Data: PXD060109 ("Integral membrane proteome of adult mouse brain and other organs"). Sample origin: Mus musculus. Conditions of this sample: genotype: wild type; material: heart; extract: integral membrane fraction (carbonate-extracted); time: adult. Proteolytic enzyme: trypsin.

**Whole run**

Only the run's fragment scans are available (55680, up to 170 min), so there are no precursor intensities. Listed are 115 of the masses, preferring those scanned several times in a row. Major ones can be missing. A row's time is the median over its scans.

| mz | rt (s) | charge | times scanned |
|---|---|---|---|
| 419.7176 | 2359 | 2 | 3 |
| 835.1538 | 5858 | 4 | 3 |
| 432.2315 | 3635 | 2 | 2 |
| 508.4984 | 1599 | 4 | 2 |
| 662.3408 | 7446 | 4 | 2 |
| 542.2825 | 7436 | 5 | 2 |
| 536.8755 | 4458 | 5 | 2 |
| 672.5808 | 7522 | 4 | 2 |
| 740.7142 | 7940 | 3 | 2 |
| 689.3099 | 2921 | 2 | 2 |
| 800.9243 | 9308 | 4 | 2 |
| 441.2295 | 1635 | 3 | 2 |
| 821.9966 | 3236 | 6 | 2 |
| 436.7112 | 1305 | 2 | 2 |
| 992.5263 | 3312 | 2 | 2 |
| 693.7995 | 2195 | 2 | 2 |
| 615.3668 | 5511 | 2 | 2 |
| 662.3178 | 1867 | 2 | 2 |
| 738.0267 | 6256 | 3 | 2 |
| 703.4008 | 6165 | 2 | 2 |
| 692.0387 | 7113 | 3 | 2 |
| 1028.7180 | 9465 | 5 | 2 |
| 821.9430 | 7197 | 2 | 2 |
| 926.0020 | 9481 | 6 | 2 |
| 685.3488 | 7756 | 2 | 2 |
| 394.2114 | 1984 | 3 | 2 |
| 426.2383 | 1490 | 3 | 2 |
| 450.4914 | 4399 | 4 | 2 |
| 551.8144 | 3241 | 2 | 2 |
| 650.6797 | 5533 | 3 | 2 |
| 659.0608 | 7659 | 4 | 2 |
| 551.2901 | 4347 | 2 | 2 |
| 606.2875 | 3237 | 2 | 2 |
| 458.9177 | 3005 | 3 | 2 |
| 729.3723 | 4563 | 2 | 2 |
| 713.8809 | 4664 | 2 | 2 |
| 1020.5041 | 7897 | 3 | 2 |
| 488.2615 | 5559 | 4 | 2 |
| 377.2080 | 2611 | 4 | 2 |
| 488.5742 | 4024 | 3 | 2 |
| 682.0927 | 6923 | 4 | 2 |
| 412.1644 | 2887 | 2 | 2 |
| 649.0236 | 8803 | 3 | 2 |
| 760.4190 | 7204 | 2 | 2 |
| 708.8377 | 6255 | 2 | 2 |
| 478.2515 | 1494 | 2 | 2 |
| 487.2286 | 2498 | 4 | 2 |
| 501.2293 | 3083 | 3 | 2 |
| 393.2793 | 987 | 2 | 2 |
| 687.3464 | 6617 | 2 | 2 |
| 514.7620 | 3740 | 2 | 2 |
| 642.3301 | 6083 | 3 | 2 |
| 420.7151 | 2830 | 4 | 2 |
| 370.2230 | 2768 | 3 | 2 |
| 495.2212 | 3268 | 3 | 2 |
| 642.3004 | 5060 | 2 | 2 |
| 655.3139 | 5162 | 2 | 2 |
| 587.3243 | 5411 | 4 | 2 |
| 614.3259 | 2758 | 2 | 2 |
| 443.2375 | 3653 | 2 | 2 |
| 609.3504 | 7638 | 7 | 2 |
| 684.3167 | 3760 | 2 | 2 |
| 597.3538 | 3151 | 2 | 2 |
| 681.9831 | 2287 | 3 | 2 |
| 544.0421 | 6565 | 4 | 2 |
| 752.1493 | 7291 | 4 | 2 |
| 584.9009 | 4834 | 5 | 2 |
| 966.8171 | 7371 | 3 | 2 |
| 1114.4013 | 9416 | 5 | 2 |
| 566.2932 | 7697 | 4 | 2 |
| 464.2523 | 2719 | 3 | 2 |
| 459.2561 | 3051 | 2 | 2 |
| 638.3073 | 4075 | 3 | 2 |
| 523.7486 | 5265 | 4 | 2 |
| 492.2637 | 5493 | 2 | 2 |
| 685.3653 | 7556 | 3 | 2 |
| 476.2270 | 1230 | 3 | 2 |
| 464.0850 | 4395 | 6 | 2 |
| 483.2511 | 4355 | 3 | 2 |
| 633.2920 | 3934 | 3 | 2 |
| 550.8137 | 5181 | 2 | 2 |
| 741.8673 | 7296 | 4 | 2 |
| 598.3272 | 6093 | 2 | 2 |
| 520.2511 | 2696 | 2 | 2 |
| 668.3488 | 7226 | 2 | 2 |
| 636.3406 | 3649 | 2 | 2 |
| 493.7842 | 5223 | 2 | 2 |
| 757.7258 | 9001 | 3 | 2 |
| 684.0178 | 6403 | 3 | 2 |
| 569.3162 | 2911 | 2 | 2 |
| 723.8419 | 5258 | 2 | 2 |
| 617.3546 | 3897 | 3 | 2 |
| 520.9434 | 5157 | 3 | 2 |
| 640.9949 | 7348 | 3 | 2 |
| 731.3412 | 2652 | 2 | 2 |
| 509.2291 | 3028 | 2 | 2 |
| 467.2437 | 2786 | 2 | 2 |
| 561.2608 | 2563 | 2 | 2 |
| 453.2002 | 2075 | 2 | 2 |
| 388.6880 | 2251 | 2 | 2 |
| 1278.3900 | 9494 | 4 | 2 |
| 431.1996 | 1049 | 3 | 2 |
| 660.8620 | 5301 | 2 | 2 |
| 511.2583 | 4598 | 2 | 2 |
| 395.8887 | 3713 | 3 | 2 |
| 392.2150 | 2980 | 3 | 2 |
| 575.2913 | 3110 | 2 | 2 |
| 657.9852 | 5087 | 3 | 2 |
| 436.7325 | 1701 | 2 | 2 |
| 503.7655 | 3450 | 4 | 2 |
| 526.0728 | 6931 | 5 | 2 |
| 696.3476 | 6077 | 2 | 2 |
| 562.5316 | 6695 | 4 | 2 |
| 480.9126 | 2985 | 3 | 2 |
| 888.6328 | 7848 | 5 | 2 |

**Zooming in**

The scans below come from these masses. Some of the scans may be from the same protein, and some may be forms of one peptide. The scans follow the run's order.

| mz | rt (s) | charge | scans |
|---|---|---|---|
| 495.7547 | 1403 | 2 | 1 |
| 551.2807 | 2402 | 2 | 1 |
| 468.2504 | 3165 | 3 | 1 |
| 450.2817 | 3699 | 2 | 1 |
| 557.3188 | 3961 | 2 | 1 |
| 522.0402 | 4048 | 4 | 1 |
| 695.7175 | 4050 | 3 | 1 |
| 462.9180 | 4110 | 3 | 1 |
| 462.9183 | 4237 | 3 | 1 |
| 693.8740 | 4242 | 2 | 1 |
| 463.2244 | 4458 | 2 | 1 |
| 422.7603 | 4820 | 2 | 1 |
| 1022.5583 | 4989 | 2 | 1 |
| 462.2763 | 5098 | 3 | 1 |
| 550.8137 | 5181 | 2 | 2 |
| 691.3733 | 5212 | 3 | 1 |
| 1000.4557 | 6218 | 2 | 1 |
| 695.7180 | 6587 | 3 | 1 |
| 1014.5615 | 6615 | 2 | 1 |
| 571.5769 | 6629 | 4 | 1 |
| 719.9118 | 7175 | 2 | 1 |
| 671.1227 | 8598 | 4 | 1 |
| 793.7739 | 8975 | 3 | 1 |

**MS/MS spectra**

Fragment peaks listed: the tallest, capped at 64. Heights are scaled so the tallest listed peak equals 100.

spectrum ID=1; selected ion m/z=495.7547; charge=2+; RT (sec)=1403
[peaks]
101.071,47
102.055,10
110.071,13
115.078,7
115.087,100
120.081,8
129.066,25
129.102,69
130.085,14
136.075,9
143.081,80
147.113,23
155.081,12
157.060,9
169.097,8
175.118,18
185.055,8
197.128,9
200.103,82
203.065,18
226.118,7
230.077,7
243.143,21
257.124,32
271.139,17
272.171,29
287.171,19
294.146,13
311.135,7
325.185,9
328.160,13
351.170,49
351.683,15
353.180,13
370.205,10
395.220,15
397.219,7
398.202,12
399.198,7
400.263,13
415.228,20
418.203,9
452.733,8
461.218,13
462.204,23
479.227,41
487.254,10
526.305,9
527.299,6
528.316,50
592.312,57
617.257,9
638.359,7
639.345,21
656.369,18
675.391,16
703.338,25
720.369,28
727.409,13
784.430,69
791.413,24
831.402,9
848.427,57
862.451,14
Peak assignments: y1 +K = 147.113; y2 +M(ox) = 294.146; y3 +G = 351.170; y4 +Q = 479.227; y5 +I = 592.312; y6 +Q = 720.369; y7 +A = 791.413; y8 +G = 848.427; b2 +AA = 143.081; b3 +G = 200.103; b4 +A = 271.139; b5 +Q = 399.198; y1-H2O = 129.102; y1-NH3 = 130.085; y3-CH4SO = 287.171; y4-CH4SO = 415.228; y4-H2O = 461.218; y4-NH3 = 462.204; y5-CH4SO = 528.316; y6-CH4SO = 656.369; y6-NH3 = 703.338; y7-CH4SO = 727.409; y8-CH4SO = 784.430; y8-NH3 = 831.402; a2 = 115.087; a4 = 243.143; internal AG = 129.066; internal GAQ = 257.124; internal AGAQ = 328.160; internal QIQ = 370.205; imm Q = 101.071
What it could be:
1) AAGAQIQGM(ox)K [almost certain, 99%]

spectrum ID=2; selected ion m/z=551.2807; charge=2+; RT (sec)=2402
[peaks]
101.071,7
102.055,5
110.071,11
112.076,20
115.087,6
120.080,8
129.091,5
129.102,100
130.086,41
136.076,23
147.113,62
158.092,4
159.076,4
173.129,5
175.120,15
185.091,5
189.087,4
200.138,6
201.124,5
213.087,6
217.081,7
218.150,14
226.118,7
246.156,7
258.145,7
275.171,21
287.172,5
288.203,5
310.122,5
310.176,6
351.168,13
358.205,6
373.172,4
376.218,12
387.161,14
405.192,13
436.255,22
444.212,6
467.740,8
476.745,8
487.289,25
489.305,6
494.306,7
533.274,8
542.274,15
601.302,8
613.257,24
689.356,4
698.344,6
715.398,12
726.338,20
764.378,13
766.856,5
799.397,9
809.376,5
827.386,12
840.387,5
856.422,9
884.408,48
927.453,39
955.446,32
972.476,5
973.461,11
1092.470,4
Peak assignments: y1 +K = 147.113; y2 +A = 218.150; y3 +G = 275.171; y4 +T = 376.218; y5 +L = 489.305; y7 +PE = 715.398; y7²⁺ = 358.205; y8²⁺ +R = 436.255; b3 +(fo)-SDR = 387.161; b5 +PE = 613.257; b6 +L = 726.338; b7 +T = 827.386; b8 +G = 884.408; b9 +A = 955.446; y1-H2O = 129.102; y1-NH3 = 130.086; y2-H2O = 200.138; y2-NH3 = 201.124; y3-NH3 = 258.145; b7-H2O = 809.376; b7-H2O²⁺ = 405.192; a6 = 698.344; a7 = 799.397; a9 = 927.453; prec-H2O²⁺ = 542.274; internal TG = 159.076; imm E = 102.055
What it could be:
1) (fo)-SDRPELTGAK [more likely than not, 80%]
2) S(fo)DRPELTGAK [less likely, 10%]
The site of the modification is ambiguous.

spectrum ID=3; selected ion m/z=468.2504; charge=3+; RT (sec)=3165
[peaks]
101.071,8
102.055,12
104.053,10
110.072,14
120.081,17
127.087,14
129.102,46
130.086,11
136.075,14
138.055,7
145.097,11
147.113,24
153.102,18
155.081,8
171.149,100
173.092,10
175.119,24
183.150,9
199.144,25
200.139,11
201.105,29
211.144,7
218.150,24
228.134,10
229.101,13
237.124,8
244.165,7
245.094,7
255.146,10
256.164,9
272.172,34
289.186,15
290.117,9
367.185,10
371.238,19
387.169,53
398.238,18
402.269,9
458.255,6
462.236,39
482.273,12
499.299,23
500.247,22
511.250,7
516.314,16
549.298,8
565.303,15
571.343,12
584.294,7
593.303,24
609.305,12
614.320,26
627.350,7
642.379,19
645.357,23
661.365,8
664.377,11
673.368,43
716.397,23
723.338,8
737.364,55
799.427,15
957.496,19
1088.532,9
Peak assignments: y1 +R = 175.119; y2 +P = 272.172; y3 +V = 371.238; y4 +Q = 499.299; y5 +D = 614.320; b4 = 458.255; b5 +L = 571.343; b6 +A = 642.379; y2-NH3 = 255.146; y4-NH3 = 482.273; imm Q = 101.071; imm M = 104.053
What it could be:
1) KT(fo)TVLAM(ox)DQVPR [about even, 45%]
2) KTT(fo)VLAM(ox)DQVPR [about even, 45%]
The site of the modification is ambiguous.

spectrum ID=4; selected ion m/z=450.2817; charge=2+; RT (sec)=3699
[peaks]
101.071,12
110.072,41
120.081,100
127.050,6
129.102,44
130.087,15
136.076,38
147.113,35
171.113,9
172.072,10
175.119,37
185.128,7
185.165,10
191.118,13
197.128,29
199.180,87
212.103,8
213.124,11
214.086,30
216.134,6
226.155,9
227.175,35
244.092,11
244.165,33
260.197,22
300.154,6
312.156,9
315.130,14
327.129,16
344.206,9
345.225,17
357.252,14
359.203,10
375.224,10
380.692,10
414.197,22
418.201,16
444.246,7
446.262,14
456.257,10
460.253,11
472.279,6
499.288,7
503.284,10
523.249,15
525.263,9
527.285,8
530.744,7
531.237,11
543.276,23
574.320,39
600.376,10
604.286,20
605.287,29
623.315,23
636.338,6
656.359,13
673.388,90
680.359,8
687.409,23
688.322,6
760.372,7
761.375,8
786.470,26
Peak assignments: y1 +K = 147.113; y2 +I = 260.197; y3 +D = 375.224; y4 +Q = 503.284; y5 +A = 574.320; y6 +V = 673.388; y7 +L = 786.470; b2 +IL = 227.175; y1-H2O = 129.102; y1-NH3 = 130.087; y6-NH3 = 656.359; a2 = 199.180; internal AQD = 315.130; internal VAQD = 414.197; imm Q = 101.071
What it could be:
1) ILVAQDIK [almost certain, 99%]

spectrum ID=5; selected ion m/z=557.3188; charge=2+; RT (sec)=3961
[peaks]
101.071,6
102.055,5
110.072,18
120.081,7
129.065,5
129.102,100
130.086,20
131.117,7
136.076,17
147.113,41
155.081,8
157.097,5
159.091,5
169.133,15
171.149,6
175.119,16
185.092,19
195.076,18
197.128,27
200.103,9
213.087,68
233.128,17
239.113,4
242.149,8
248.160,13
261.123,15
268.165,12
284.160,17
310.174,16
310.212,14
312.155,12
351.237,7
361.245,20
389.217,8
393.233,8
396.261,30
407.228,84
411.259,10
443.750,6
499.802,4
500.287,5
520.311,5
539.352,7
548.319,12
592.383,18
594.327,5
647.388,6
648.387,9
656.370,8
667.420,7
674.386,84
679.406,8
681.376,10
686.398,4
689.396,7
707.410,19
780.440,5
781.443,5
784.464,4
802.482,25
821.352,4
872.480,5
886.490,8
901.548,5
Peak assignments: y1 +K = 147.113; y2 +Y = 310.174; y3 +P = 407.228; y4 +I = 520.311; y6 +PG = 674.386; y7 +K = 802.482; y8 +V = 901.548; y9²⁺ +P = 499.802; b2 +(fo)-SP = 213.087; b3 +V = 312.155; b6 +KPG = 594.327; b7 +I = 707.410; y1-H2O = 129.102; y1-NH3 = 130.086; y3-H2O = 389.217; y7-NH3²⁺ = 393.233; b2-H2O = 195.076; b7-H2O = 689.396; a2 = 185.092; a3 = 284.160; prec-H2O²⁺ = 548.319; internal PG = 155.081; internal PV-CO = 169.133; internal PV = 197.128; internal PY-CO = 233.128; internal PY = 261.123; internal PGI = 268.165; internal KPGI = 396.261; internal PVKPGI = 592.383; imm Y = 136.076
What it could be:
1) (fo)-SPVKPGIPYK [more likely than not, 75%]
2) S(fo)PVKPGIPYK [less likely, 15%]
The site of the modification is ambiguous.

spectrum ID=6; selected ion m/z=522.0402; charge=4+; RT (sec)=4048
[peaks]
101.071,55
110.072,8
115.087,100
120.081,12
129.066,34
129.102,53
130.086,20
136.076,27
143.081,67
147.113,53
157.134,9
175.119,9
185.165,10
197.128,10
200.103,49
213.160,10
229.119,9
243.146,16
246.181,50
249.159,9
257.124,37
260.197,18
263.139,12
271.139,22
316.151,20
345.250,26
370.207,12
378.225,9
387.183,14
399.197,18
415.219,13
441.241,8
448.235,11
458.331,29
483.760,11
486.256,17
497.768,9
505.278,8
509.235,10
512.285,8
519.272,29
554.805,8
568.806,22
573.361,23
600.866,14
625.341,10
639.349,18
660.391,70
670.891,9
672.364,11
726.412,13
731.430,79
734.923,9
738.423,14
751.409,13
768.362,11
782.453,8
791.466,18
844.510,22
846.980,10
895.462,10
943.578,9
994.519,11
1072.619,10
Peak assignments: nothing assigned
What it could be: no confident match

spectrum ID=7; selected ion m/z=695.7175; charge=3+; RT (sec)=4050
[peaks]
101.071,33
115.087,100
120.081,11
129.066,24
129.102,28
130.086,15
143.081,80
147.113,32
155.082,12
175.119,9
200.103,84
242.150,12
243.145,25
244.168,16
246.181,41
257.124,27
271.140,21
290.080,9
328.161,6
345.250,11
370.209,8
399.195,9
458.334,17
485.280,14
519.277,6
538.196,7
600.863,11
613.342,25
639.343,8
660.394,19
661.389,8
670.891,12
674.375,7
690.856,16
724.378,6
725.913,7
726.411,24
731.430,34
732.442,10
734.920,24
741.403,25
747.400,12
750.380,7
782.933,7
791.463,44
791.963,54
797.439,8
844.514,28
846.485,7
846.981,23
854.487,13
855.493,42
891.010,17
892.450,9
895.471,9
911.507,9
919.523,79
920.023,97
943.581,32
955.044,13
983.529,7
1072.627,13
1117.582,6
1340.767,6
Peak assignments: y1 +K = 147.113; y2 +V = 246.181; y3 +V = 345.250; y4 +L = 458.334; y6 +SD = 660.394; y7 +A = 731.430; y8 +L = 844.514; y9 +V = 943.581; y10 +E = 1072.627; y11²⁺ +K = 600.863; b1 +(cam)-A = 129.066; b2 +A = 200.103; b3 +G = 257.124; b4 +A = 328.161; y1-H2O = 129.102; y1-NH3 = 130.086; a1 = 101.071; internal QIQ = 370.209
What it could be:
1) (cam)-AAGAQIQGMKEVLASDLVVK [less likely, 35%]
2) AAGAQIQGMK(cam)EVLASDLVVK [less likely, 20%]
3) AAGAQIQGM(cam)KEVLASDLVVK [less likely, 15%]
The site of the modification is ambiguous.

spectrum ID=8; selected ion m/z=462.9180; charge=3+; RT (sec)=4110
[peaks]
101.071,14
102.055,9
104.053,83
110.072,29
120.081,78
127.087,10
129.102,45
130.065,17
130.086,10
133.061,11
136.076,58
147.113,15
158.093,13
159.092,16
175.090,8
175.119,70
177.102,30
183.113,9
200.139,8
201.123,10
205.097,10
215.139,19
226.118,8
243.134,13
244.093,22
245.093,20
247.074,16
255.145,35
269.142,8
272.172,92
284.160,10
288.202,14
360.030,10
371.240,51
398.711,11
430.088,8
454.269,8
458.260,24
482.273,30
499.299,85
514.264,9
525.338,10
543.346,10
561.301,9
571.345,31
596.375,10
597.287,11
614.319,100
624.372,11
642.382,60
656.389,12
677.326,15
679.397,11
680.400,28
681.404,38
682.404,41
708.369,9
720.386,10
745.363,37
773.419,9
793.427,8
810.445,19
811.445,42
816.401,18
Peak assignments: y1 +R = 175.119; y2 +P = 272.172; y3 +V = 371.240; y4 +Q = 499.299; y5 +D = 614.319; y6 +M = 745.363; y7 +A = 816.401; b4 = 458.260; b5 +L = 571.345; b6 +A = 642.382; b7 +M = 773.419; y1-NH3 = 158.093; y2-NH3 = 255.145; y4-NH3 = 482.273; b6-H2O = 624.372; a5 = 543.346; internal DQ = 244.093; internal MD = 247.074; imm Q = 101.071; imm M = 104.053
What it could be:
1) KTT(fo)VLAMDQVPR [about even, 40%]
2) KT(fo)TVLAMDQVPR [about even, 40%]
The site of the modification is ambiguous.

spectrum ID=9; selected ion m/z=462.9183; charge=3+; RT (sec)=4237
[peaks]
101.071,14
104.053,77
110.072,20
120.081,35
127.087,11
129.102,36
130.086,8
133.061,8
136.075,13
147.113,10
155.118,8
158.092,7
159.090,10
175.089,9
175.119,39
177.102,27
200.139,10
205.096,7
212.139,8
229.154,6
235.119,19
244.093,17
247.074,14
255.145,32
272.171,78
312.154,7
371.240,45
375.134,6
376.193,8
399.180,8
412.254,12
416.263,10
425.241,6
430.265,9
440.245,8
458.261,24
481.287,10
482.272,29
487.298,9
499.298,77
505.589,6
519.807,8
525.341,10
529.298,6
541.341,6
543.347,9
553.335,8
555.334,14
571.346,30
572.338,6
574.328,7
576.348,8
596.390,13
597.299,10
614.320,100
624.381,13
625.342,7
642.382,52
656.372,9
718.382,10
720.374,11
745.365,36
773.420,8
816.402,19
Peak assignments: y1 +R = 175.119; y2 +P = 272.171; y3 +V = 371.240; y4 +Q = 499.298; y5 +D = 614.320; y6 +M = 745.365; y7 +A = 816.402; b4 = 458.261; b5 +L = 571.346; b6 +A = 642.382; b7 +M = 773.420; y1-NH3 = 158.092; y2-NH3 = 255.145; y4-H2O = 481.287; y4-NH3 = 482.272; y5-NH3 = 597.299; b2-H2O = 212.139; b4-H2O = 440.245; b5-H2O = 553.335; a4 = 430.265; a5 = 543.347; internal DQ = 244.093; internal MD = 247.074; internal MDQ = 375.134; imm Q = 101.071; imm M = 104.053
What it could be:
1) KTT(fo)VLAMDQVPR [more likely than not, 70%]
2) KT(fo)TVLAMDQVPR [less likely, 15%]
The site of the modification is ambiguous.

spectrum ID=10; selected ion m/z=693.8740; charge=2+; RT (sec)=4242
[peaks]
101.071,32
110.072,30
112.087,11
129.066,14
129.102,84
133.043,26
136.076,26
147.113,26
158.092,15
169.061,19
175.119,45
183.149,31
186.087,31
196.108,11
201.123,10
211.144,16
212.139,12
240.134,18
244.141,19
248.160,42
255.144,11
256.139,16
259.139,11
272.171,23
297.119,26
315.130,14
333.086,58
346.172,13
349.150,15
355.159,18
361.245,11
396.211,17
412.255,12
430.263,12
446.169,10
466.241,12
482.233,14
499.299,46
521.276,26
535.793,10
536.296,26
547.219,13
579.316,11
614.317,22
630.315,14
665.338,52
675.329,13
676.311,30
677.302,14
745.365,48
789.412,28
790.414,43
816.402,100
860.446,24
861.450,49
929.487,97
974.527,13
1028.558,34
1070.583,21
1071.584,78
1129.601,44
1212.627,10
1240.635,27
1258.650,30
Peak assignments: y1 +R = 175.119; y2 +P = 272.171; y4 +QV = 499.299; y6 +MD = 745.365; y7 +A = 816.402; y8 +L = 929.487; y9 +V = 1028.558; y10 +T = 1129.601; y11 +T(fo) = 1258.650; b11 = 1212.627; y1-NH3 = 158.092; y2-NH3 = 255.144; y11-H2O = 1240.635; b2-H2O = 240.134; internal AMDQ = 446.169; imm Q = 101.071; imm R-NH3 = 112.087
What it could be:
1) KT(fo)TVLAMDQVPR [highly likely, 90%]

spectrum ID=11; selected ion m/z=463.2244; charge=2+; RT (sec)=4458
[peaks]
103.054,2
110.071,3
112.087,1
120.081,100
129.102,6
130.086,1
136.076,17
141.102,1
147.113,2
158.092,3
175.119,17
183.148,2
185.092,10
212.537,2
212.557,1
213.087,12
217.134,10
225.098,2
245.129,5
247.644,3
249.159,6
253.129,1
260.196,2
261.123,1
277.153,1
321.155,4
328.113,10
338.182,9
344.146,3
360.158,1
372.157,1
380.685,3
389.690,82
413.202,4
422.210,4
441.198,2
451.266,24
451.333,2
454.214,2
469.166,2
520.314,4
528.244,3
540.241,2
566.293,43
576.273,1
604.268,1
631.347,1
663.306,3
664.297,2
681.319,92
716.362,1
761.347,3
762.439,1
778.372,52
Peak assignments: y1 +R = 175.119; y2 +Y = 338.182; y3 +L = 451.266; y4 +D = 566.293; y5 +D = 681.319; y6 +P = 778.372; y6²⁺ = 389.690; b2 +FP = 245.129; b3 +D = 360.158; y1-NH3 = 158.092; y2-NH3 = 321.155; y5-H2O = 663.306; y5-NH3 = 664.297; y6-NH3 = 761.347; y6-H2O²⁺ = 380.685; a2 = 217.134; prec-H2O²⁺ = 454.214; internal PD-CO = 185.092; internal PD = 213.087; internal LY-CO = 249.159; internal LY = 277.153; internal PDD = 328.113; internal DDL = 344.146; internal PDDL = 441.198; imm R-NH3 = 112.087; imm F = 120.081; imm Y = 136.076
What it could be:
1) FPDDLYR [almost certain, 99%]

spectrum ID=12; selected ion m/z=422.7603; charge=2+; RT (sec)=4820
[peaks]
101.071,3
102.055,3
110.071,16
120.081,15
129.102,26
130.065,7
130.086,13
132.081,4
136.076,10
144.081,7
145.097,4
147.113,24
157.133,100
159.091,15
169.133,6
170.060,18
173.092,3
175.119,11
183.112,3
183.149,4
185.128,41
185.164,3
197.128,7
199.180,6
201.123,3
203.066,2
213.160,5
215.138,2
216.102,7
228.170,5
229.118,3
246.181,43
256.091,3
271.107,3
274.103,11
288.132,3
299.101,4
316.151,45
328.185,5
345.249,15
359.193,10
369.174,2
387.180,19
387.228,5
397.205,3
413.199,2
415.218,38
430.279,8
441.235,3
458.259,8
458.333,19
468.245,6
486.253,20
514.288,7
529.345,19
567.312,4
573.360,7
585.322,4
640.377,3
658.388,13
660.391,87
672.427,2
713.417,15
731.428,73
Peak assignments: y1 +K = 147.113; y2 +V = 246.181; y3 +V = 345.249; y4 +L = 458.333; y5 +D = 573.360; y6 +S = 660.391; y7 +A = 731.428; b2 +LA = 185.128; y1-H2O = 129.102; y1-NH3 = 130.086; y2-H2O = 228.170; y7-H2O = 713.417; b4-H2O = 369.174; a2 = 157.133; internal LV-CO = 185.164; internal DL-CO = 201.123; internal SD = 203.066; internal LV = 213.160; internal DL = 229.118; internal ASD-H2O = 256.091; internal ASD = 274.103; internal SDL = 316.151; internal DLV = 328.185; internal SDLV = 415.218
What it could be:
1) LASDLVVK [almost certain, 99%]

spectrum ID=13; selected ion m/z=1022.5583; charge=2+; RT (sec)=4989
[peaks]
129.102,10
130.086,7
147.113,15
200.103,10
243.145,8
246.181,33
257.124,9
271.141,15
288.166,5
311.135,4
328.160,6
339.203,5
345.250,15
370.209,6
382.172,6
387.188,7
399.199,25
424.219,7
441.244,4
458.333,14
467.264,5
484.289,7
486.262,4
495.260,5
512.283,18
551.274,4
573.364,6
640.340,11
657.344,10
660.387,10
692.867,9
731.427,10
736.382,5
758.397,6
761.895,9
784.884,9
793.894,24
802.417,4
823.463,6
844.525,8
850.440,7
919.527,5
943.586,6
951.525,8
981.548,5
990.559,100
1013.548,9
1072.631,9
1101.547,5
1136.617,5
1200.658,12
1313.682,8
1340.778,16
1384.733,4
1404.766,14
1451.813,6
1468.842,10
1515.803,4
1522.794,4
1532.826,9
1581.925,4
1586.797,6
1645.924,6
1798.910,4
Compared with scan 1, the neutral mass is about 1053.61 Da heavier. Recurring here: that scan's b3, b4, b5 and y1. Moved by the same mass: that scan's y3 to 1404.766 (y13 here), y4 to 1532.826 (y14 here), y5 to 1645.924 (y15 here).
Peak assignments: y1 +K = 147.113; y2 +V = 246.181; y3 +V = 345.250; y4 +L = 458.333; y5 +D = 573.364; y6 +S = 660.387; y7 +A = 731.427; y8 +L = 844.525; y9 +V = 943.586; y10 +E = 1072.631; y13 +GM(ox)K = 1404.766; y14 +Q = 1532.826; y15 +I = 1645.924; y15²⁺ = 823.463; y18²⁺ +GAQ = 951.525; b3 +AAG = 200.103; b4 +A = 271.141; b5 +Q = 399.199; b6 +I = 512.283; b7 +Q = 640.340; b11 = 1101.547; b11²⁺ = 551.274; b13 +VL = 1313.682; b13²⁺ = 657.344; b14 +A = 1384.733; b14²⁺ = 692.867; b15²⁺ +S = 736.382; b16 +D = 1586.797; b16²⁺ = 793.894; b17²⁺ +L = 850.440; b18 +V = 1798.910; y1-H2O = 129.102; y1-NH3 = 130.086; y13-CH4SO = 1340.778; y14-CH4SO = 1468.842; y14-NH3 = 1515.803; y14-NH3²⁺ = 758.397; y15-CH4SO = 1581.925; y18-CH4SO²⁺ = 919.527; b5-NH3 = 382.172; b6-NH3 = 495.260; b16-CH4SO = 1522.794; b16-H2O²⁺ = 784.884; a4 = 243.145; a6 = 484.289; prec-CH4SO²⁺ = 990.559; prec-H2O²⁺ = 1013.548; internal GAQ = 257.124; internal AGAQ = 328.160; internal QIQ = 370.209; internal LASD = 387.188; internal AQIQ = 441.244
What it could be:
1) AAGAQIQGM(ox)KEVLASDLVVK [almost certain, 99%]

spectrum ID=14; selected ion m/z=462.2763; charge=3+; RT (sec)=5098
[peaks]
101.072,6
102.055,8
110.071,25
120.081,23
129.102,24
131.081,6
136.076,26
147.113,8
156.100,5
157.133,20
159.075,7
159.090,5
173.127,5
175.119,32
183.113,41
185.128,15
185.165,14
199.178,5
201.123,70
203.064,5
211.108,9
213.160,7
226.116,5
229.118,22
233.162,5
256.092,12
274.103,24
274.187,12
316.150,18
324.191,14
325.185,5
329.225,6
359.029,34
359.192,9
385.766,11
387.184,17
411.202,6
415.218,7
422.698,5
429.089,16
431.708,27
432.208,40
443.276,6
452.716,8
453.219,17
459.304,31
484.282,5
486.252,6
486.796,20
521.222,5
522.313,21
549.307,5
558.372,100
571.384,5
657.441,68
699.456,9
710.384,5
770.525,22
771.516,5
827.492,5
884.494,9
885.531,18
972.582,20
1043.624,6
Peak assignments: y1 +R = 175.119; y2 +V = 274.187; y3 +K(cam) = 459.304; y4 +V = 558.372; y5 +V = 657.441; y5²⁺ = 329.225; y6 +L = 770.525; y6²⁺ = 385.766; y7²⁺ +D = 443.276; y8 +S = 972.582; y8²⁺ = 486.796; y9 +A = 1043.624; y9²⁺ = 522.313; b2 +EV = 229.118; b2-H2O = 211.108; b3-H2O = 324.191; a1 = 102.055; a2 = 201.123; internal AS-CO = 131.081; internal LA-CO = 157.133; internal AS = 159.075; internal LA = 185.128; internal VL-CO = 185.165; internal SD = 203.064; internal VL = 213.160; internal ASD-H2O = 256.092; internal ASD = 274.103; internal SDL = 316.150; internal LASD = 387.184; internal SDLV = 415.218
What it could be:
1) EVLASDLVVK(cam)VR [highly likely, 90%]

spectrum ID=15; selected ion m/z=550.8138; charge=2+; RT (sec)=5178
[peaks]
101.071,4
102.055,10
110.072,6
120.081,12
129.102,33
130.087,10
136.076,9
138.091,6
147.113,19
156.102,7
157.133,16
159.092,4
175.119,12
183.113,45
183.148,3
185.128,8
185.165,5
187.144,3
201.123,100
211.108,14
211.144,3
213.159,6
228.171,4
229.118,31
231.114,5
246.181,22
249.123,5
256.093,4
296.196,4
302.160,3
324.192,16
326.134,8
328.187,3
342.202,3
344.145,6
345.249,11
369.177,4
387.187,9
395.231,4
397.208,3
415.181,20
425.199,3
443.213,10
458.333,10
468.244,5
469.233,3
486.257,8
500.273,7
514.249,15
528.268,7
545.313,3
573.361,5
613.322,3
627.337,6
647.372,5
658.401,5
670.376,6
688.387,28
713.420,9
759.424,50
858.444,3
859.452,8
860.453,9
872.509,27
Against scan 12, the neutral mass is about 256.11 Da heavier. Recurring here: scan 12's y1, y2, y3, y4 and y5.
Peak assignments: y1 +K = 147.113; y2 +V = 246.181; y3 +V = 345.249; y4 +L = 458.333; y5 +D = 573.361; y6 +S(fo) = 688.387; y7 +A = 759.424; y8 +L = 872.509; b2 +EV = 229.118; b3 +L = 342.202; b5 +AS(fo) = 528.268; y1-H2O = 129.102; y1-NH3 = 130.087; y2-H2O = 228.171; y6-H2O = 670.376; b2-H2O = 211.108; b3-H2O = 324.192; b4-H2O = 395.231; a1 = 102.055; a2 = 201.123; a5 = 500.273; internal LA-CO = 157.133; internal LA = 185.128; internal VL-CO = 185.165; internal VL = 213.159; internal S(fo)DL-H2O = 326.134; internal DLV = 328.187; internal S(fo)DL = 344.145; internal LAS(fo)D = 415.181; internal S(fo)DLV = 443.213
What it could be:
1) EVLAS(fo)DLVVK [highly likely, 90%]

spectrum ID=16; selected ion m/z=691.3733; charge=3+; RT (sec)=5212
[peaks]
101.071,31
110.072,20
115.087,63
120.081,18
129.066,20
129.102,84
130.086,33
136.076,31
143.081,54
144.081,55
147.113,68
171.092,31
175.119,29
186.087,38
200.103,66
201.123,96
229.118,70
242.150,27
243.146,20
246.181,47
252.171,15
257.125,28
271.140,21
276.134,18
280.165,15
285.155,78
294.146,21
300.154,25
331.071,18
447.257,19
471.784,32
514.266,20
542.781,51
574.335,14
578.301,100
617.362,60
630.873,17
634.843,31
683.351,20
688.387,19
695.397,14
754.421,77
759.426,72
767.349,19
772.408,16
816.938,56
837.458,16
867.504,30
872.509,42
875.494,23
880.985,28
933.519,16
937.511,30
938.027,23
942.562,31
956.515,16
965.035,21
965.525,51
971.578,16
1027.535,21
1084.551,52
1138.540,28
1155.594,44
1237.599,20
Against scan 13, this peptide measures about 28.00 Da heavier. Shared peaks include that scan's b3, b4, y1 and y2. Moved by the same mass, divided by the ion's charge: that scan's y6 to 688.387, y7 to 759.426, y8 to 872.509, y9 to 971.578, y15²⁺ to 837.458.
Peak assignments: y1 +K = 147.113; y2 +V = 246.181; y6 = 688.387; y7 +A = 759.426; y8 +L = 872.509; y9 +V = 971.578; y15²⁺ = 837.458; y18²⁺ +GAQ = 965.525; b2 +AA = 143.081; b3 +G = 200.103; b4 +A = 271.140; y1-H2O = 129.102; y1-NH3 = 130.086; y14-NH3²⁺ = 772.408; y18-CH4SO²⁺ = 933.519; y18-H2O²⁺ = 956.515; a2 = 115.087; a4 = 243.146; internal GAQ = 257.125; internal LAS(fo) = 300.154; imm Q = 101.071
What it could be:
1) AAGAQIQGM(ox)KEVLAS(fo)DLVVK [highly likely, 85%]

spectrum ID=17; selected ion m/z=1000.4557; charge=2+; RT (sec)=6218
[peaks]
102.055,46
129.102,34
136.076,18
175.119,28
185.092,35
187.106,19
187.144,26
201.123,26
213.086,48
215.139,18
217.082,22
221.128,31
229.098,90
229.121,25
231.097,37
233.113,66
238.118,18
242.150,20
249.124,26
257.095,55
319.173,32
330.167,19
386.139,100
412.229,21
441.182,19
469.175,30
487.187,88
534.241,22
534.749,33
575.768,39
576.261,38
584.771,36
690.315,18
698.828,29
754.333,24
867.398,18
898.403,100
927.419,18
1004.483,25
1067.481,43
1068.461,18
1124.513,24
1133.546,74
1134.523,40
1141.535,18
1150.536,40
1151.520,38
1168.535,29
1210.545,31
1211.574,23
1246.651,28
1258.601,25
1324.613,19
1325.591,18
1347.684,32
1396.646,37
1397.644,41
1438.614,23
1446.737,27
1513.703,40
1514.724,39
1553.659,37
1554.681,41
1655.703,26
Peak assignments: y2 +DV = 233.113; y12 = 1258.601; y15 +PSA = 1513.703; b2 +C(pyrocam)I = 257.095; b3 +E = 386.139; b4 +T = 487.187; b8 = 898.403; b12 = 1210.545; b13 +N = 1324.613; b14 +N = 1438.614; b15 +D = 1553.659; b4-H2O = 469.175; a2 = 229.098; internal DTL = 330.167; internal PSAR = 412.229; imm E = 102.055
What it could be:
1) C(pyrocam)IETPSARPSGANNDTLDV [more likely than not, 75%]

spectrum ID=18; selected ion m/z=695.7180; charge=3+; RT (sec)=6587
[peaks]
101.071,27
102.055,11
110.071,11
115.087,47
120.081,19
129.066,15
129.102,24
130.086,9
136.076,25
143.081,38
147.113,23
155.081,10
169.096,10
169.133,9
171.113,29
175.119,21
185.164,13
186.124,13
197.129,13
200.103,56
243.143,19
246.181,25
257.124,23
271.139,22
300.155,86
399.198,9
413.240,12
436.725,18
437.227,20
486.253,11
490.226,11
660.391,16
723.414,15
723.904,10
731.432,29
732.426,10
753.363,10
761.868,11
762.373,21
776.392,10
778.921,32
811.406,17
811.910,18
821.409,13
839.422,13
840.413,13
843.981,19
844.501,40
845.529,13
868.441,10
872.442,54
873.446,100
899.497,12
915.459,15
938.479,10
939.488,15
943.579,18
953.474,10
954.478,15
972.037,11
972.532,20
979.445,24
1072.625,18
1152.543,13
Compared with scan 13, the neutral mass is about 41.03 Da heavier. Recurring here: that scan's b4, b5, y1, y2, y6, y7, y9 and y10. Moved by the same mass, divided by the ion's charge: that scan's y15²⁺ to 843.981, y18²⁺ to 972.037.
Peak assignments: y1 +K = 147.113; y2 +V = 246.181; y6 = 660.391; y7 +A = 731.432; y9 +VL = 943.579; y10 +E = 1072.625; y13²⁺ +GMK(cam) = 723.414; y15²⁺ +IQ = 843.981; y18²⁺ +GAQ = 972.037; b2 +AA = 143.081; b3 +G = 200.103; b4 +A = 271.139; b5 +Q = 399.198; y1-H2O = 129.102; y1-NH3 = 130.086; y14-NH3²⁺ = 778.921; y16-NH3²⁺ = 899.497; a2 = 115.087; a4 = 243.143; internal GAQ = 257.124; internal EVLA = 413.240; imm Q = 101.071; imm E = 102.055; y18²⁺ M+1 = 972.532
What it could be:
1) AAGAQIQGMK(cam)EVLASDLVVK [more likely than not, 65%]
2) AAGAQIQGM(cam)KEVLASDLVVK [less likely, 10%]
The site of the modification is ambiguous.

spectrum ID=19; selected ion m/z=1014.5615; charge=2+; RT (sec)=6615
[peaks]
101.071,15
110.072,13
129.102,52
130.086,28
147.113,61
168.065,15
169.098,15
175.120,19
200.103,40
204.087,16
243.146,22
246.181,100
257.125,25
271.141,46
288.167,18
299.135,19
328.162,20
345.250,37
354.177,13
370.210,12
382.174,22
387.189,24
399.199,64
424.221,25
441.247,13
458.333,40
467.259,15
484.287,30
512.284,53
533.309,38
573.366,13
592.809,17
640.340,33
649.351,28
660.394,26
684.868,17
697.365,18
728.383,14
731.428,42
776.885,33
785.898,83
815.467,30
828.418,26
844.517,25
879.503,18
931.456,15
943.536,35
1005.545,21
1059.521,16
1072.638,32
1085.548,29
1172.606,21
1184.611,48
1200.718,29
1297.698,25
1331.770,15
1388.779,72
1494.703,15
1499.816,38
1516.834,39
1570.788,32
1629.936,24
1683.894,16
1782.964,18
Relative to scan 13, the neutral mass is about 15.99 Da lighter. The peaks in common include scan 13's y2, y3, y4, y5, y6, y7, y8 and y10. Shifted by that mass, divided by the ion's charge: that scan's b11 to 1085.548, b13 to 1297.698, b13²⁺ to 649.351, b14²⁺ to 684.868, b15²⁺ to 728.383.
Peak assignments: y1 +K = 147.113; y2 +V = 246.181; y3 +V = 345.250; y4 +L = 458.333; y5 +D = 573.366; y6 +S = 660.394; y7 +A = 731.428; y8 +L = 844.517; y10 +EV = 1072.638; y11 +K = 1200.718; y12 +M = 1331.770; y13 +G = 1388.779; y14 +Q = 1516.834; y15 +I = 1629.936; y15²⁺ = 815.467; y16²⁺ +Q = 879.503; y18²⁺ +GA = 943.536; b3 +AAG = 200.103; b4 +A = 271.141; b5 +Q = 399.199; b6 +I = 512.284; b7 +Q = 640.340; b8 +G = 697.365; b11 +MKE = 1085.548; b12 +V = 1184.611; b12²⁺ = 592.809; b13 +L = 1297.698; b13²⁺ = 649.351; b14²⁺ +A = 684.868; b15²⁺ +S = 728.383; b16 +D = 1570.788; b16²⁺ = 785.898; b17 +L = 1683.894; b18 +V = 1782.964; y1-H2O = 129.102; y1-NH3 = 130.086; y14-NH3 = 1499.816; b5-NH3 = 382.174; b16-H2O²⁺ = 776.885; a4 = 243.146; a6 = 484.287; prec-H2O²⁺ = 1005.545; internal GAQ = 257.125; internal AGAQ = 328.162; internal QIQ = 370.210; internal LASD = 387.189; internal AQIQ = 441.247; imm Q = 101.071
What it could be:
1) AAGAQIQGMKEVLASDLVVK [almost certain, 99%]

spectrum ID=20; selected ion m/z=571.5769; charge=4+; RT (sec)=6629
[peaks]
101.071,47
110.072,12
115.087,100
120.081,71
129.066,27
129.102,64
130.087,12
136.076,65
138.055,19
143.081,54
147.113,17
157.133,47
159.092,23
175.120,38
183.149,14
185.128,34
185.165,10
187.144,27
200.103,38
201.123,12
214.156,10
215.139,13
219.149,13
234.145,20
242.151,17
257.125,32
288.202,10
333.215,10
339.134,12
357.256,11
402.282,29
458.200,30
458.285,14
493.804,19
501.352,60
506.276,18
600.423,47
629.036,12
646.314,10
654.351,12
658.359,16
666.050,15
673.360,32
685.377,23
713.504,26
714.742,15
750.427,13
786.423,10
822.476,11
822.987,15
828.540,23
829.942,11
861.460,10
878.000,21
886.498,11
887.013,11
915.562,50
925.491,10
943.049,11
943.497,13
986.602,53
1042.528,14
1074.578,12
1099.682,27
Compared with scan 19, the neutral mass is about 255.17 Da heavier. The peaks in common include scan 19's b3. Shifted by that mass: that scan's y1 to 402.282 (y3 here), y2 to 501.352 (y4 here), y3 to 600.423 (y5 here), y4 to 713.504 (y6 here), y6 to 915.562 (y8 here).
Peak assignments: y1 +R = 175.120; y3 +KV = 402.282; y4 +V = 501.352; y5 +V = 600.423; y6 +L = 713.504; y6²⁺ = 357.256; y8 +SD = 915.562; y8²⁺ = 458.285; y9 +A = 986.602; y9²⁺ = 493.804; y10 +L = 1099.682; y15²⁺ = 822.476; y17²⁺ +IQ = 943.049; y17³⁺ = 629.036; b2 +AA = 143.081; b3 +G = 200.103; y16-NH3²⁺ = 878.000; a2 = 115.087; internal AG = 129.066; internal LA-CO = 157.133; internal LA = 185.128; internal QI-CO = 214.156; internal QI = 242.151; internal GAQ = 257.125; imm Q = 101.071
What it could be:
1) AAGAQIQGMKEVLASDLVVKVR [almost certain, 99%]

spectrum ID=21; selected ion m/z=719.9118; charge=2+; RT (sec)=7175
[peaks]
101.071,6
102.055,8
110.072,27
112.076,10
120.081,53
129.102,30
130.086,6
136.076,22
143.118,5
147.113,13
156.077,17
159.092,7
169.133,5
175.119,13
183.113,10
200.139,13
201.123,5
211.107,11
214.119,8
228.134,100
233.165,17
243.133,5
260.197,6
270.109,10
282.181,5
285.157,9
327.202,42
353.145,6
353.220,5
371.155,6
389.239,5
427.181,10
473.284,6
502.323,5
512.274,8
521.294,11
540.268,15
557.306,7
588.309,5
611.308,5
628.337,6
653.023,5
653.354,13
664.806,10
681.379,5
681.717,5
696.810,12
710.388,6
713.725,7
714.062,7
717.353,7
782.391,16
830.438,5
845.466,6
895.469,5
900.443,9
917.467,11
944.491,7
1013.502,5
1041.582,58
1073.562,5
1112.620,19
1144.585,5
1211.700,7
Peak assignments: y1 +K = 147.113; y2 +I = 260.197; y3 +E = 389.239; y4 +I = 502.323; y7 +S(fo)DI = 845.466; y9 +PV = 1041.582; y9²⁺ = 521.294; y10 +A = 1112.620; b2 +LN = 228.134; b3 +V = 327.202; y1-H2O = 129.102; y1-NH3 = 130.086; b2-NH3 = 211.107; a2 = 200.139; internal NVA = 285.157; internal PVS(fo)D = 427.181; internal PVS(fo)DI = 540.268; internal PVS(fo)DII = 653.354; imm E = 102.055
What it could be:
1) LNVAPVS(fo)DIIEIK [highly likely, 85%]

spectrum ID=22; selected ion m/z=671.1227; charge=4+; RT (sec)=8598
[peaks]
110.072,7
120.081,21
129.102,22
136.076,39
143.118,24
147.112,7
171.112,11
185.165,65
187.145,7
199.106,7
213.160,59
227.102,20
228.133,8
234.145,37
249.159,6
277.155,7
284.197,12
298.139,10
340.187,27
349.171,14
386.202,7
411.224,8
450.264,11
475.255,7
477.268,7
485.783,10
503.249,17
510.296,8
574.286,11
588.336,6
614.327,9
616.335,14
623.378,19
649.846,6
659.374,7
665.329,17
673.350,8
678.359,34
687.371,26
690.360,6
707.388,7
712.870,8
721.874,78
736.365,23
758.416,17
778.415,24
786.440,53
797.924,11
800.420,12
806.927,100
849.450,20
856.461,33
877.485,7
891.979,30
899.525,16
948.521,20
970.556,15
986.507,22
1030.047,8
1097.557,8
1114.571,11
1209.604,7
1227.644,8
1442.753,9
Peak assignments: y1 +K = 147.112; y2 +S = 234.145; y3 +D = 349.171; y4 +K = 477.268; y6 +GM = 665.329; y7 +A = 736.365; y8 +L = 849.450; y9 +H = 986.507; y10 +Q = 1114.571; y11 +I = 1227.644; y11²⁺ = 614.327; y12²⁺ +A = 649.846; y13²⁺ +G = 678.359; y14 +S = 1442.753; y14²⁺ = 721.874; y15²⁺ +I = 778.415; y16²⁺ +G = 806.927; y17²⁺ +V = 856.461; y18²⁺ +A = 891.979; y19²⁺ +I = 948.521; y20²⁺ +Y = 1030.047; b2 +IV = 213.160; b3 +A = 284.197; b5 +PE = 510.296; b6 +L = 623.378; b7 +Y = 786.440; b8 +I = 899.525; b9 +A = 970.556; y1-H2O = 129.102; y14-H2O²⁺ = 712.870; y16-H2O²⁺ = 797.924; a2 = 185.165; internal VA-CO = 143.118; internal VA = 171.112; internal PE-CO = 199.106; internal PE = 227.102; internal AVG = 228.133; internal LY-CO = 249.159; internal LY = 277.155; internal APE = 298.139; internal PEL = 340.187; internal APEL = 411.224; internal PELY = 503.249; internal PELYI = 616.335; internal PELYIA = 687.371; imm H = 110.072; imm Y = 136.076
What it could be:
1) IVAPELYIAVGISGAIQHLAGMKDSK [almost certain, 99%]

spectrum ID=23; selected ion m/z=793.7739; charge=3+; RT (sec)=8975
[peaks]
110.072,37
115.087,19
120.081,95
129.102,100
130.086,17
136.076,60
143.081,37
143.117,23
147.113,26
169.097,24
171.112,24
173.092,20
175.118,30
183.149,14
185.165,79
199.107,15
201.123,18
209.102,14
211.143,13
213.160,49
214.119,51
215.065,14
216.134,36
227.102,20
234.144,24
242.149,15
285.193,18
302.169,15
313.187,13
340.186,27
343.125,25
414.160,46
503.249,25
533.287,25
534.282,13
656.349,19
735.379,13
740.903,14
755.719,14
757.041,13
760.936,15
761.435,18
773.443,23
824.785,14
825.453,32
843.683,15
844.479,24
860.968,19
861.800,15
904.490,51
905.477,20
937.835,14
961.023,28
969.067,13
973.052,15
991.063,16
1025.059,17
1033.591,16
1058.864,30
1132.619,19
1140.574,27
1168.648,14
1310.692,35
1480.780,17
Peak assignments: y1 +K = 147.113; y6 = 656.349; y11 = 1140.574; y13 +GI = 1310.692; y15 +AV = 1480.780; y15²⁺ = 740.903; b2 +IV = 213.160; y1-H2O = 129.102; y1-NH3 = 130.086; a2 = 185.165; internal GAI = 242.149; internal AIQ = 313.187; internal PEL = 340.186; internal PELY = 503.249; imm H = 110.072; imm Y = 136.076
What it could be:
1) IVAPELYIAVGIS(fo)GAIQHLAGMK [less likely, 35%]

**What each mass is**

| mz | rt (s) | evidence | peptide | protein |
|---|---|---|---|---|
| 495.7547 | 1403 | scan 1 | AAGAQIQGM(ox)K | Nnt |
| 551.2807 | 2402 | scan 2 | (fo)-SDRPELTGAK (site uncertain) | Etfa |
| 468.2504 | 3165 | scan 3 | KT(fo)TVLAM(ox)DQVPR (site uncertain) | Nnt |
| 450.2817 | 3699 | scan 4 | ILVAQDIK | Cldn13 |
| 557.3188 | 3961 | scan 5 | (fo)-SPVKPGIPYK (site uncertain) | Nnt |
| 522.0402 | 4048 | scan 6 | unknown | - |
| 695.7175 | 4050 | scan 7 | (cam)-AAGAQIQGMKEVLASDLVVK (only a guess) | Nnt, if the peptide is right |
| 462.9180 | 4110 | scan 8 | KTT(fo)VLAMDQVPR (site uncertain) | Nnt |
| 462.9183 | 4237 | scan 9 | KTT(fo)VLAMDQVPR (site uncertain) | Nnt |
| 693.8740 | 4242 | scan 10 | KT(fo)TVLAMDQVPR | Nnt |
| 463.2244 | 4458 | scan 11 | FPDDLYR | Nnt |
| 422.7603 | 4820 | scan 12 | LASDLVVK | Nnt |
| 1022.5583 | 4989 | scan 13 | AAGAQIQGM(ox)KEVLASDLVVK | Nnt |
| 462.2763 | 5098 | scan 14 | EVLASDLVVK(cam)VR | Nnt |
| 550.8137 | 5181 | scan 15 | EVLAS(fo)DLVVK | Nnt |
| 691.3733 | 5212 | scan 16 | AAGAQIQGM(ox)KEVLAS(fo)DLVVK | Nnt |
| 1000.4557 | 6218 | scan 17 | C(pyrocam)IETPSARPSGANNDTLDV (uncertain) | Cldn13, if the peptide is right |
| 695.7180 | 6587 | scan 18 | AAGAQIQGMK(cam)EVLASDLVVK (uncertain) | Nnt, if the peptide is right |
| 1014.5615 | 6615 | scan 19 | AAGAQIQGMKEVLASDLVVK | Nnt |
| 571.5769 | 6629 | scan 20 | AAGAQIQGMKEVLASDLVVKVR | Nnt |
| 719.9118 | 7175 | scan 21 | LNVAPVS(fo)DIIEIK | Etfa |
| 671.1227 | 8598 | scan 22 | IVAPELYIAVGISGAIQHLAGMKDSK | Etfa |
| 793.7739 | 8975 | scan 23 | IVAPELYIAVGIS(fo)GAIQHLAGMK (only a guess) | Etfa, if the peptide is right |

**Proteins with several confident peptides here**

- Scans 1, 3, 5, 8, 9, 10, 11, 12, 13, 14, 15, 16, 19 and 20: 9 peptides of NAD(P) transhydrogenase, mitochondrial (Nnt, Q61941). These scans cover residues 46-55, 101-129 and 171-182 of its 1086 residues. Scans 7 and 18 may belong here too.
- Scans 2, 21 and 22: 3 peptides of Electron transfer flavoprotein subunit alpha, mitochondrial (Etfa, Q99LC5). These scans cover residues 127-139, 207-216 and 269-294 of its 333 residues. Scan 23 may belong here too.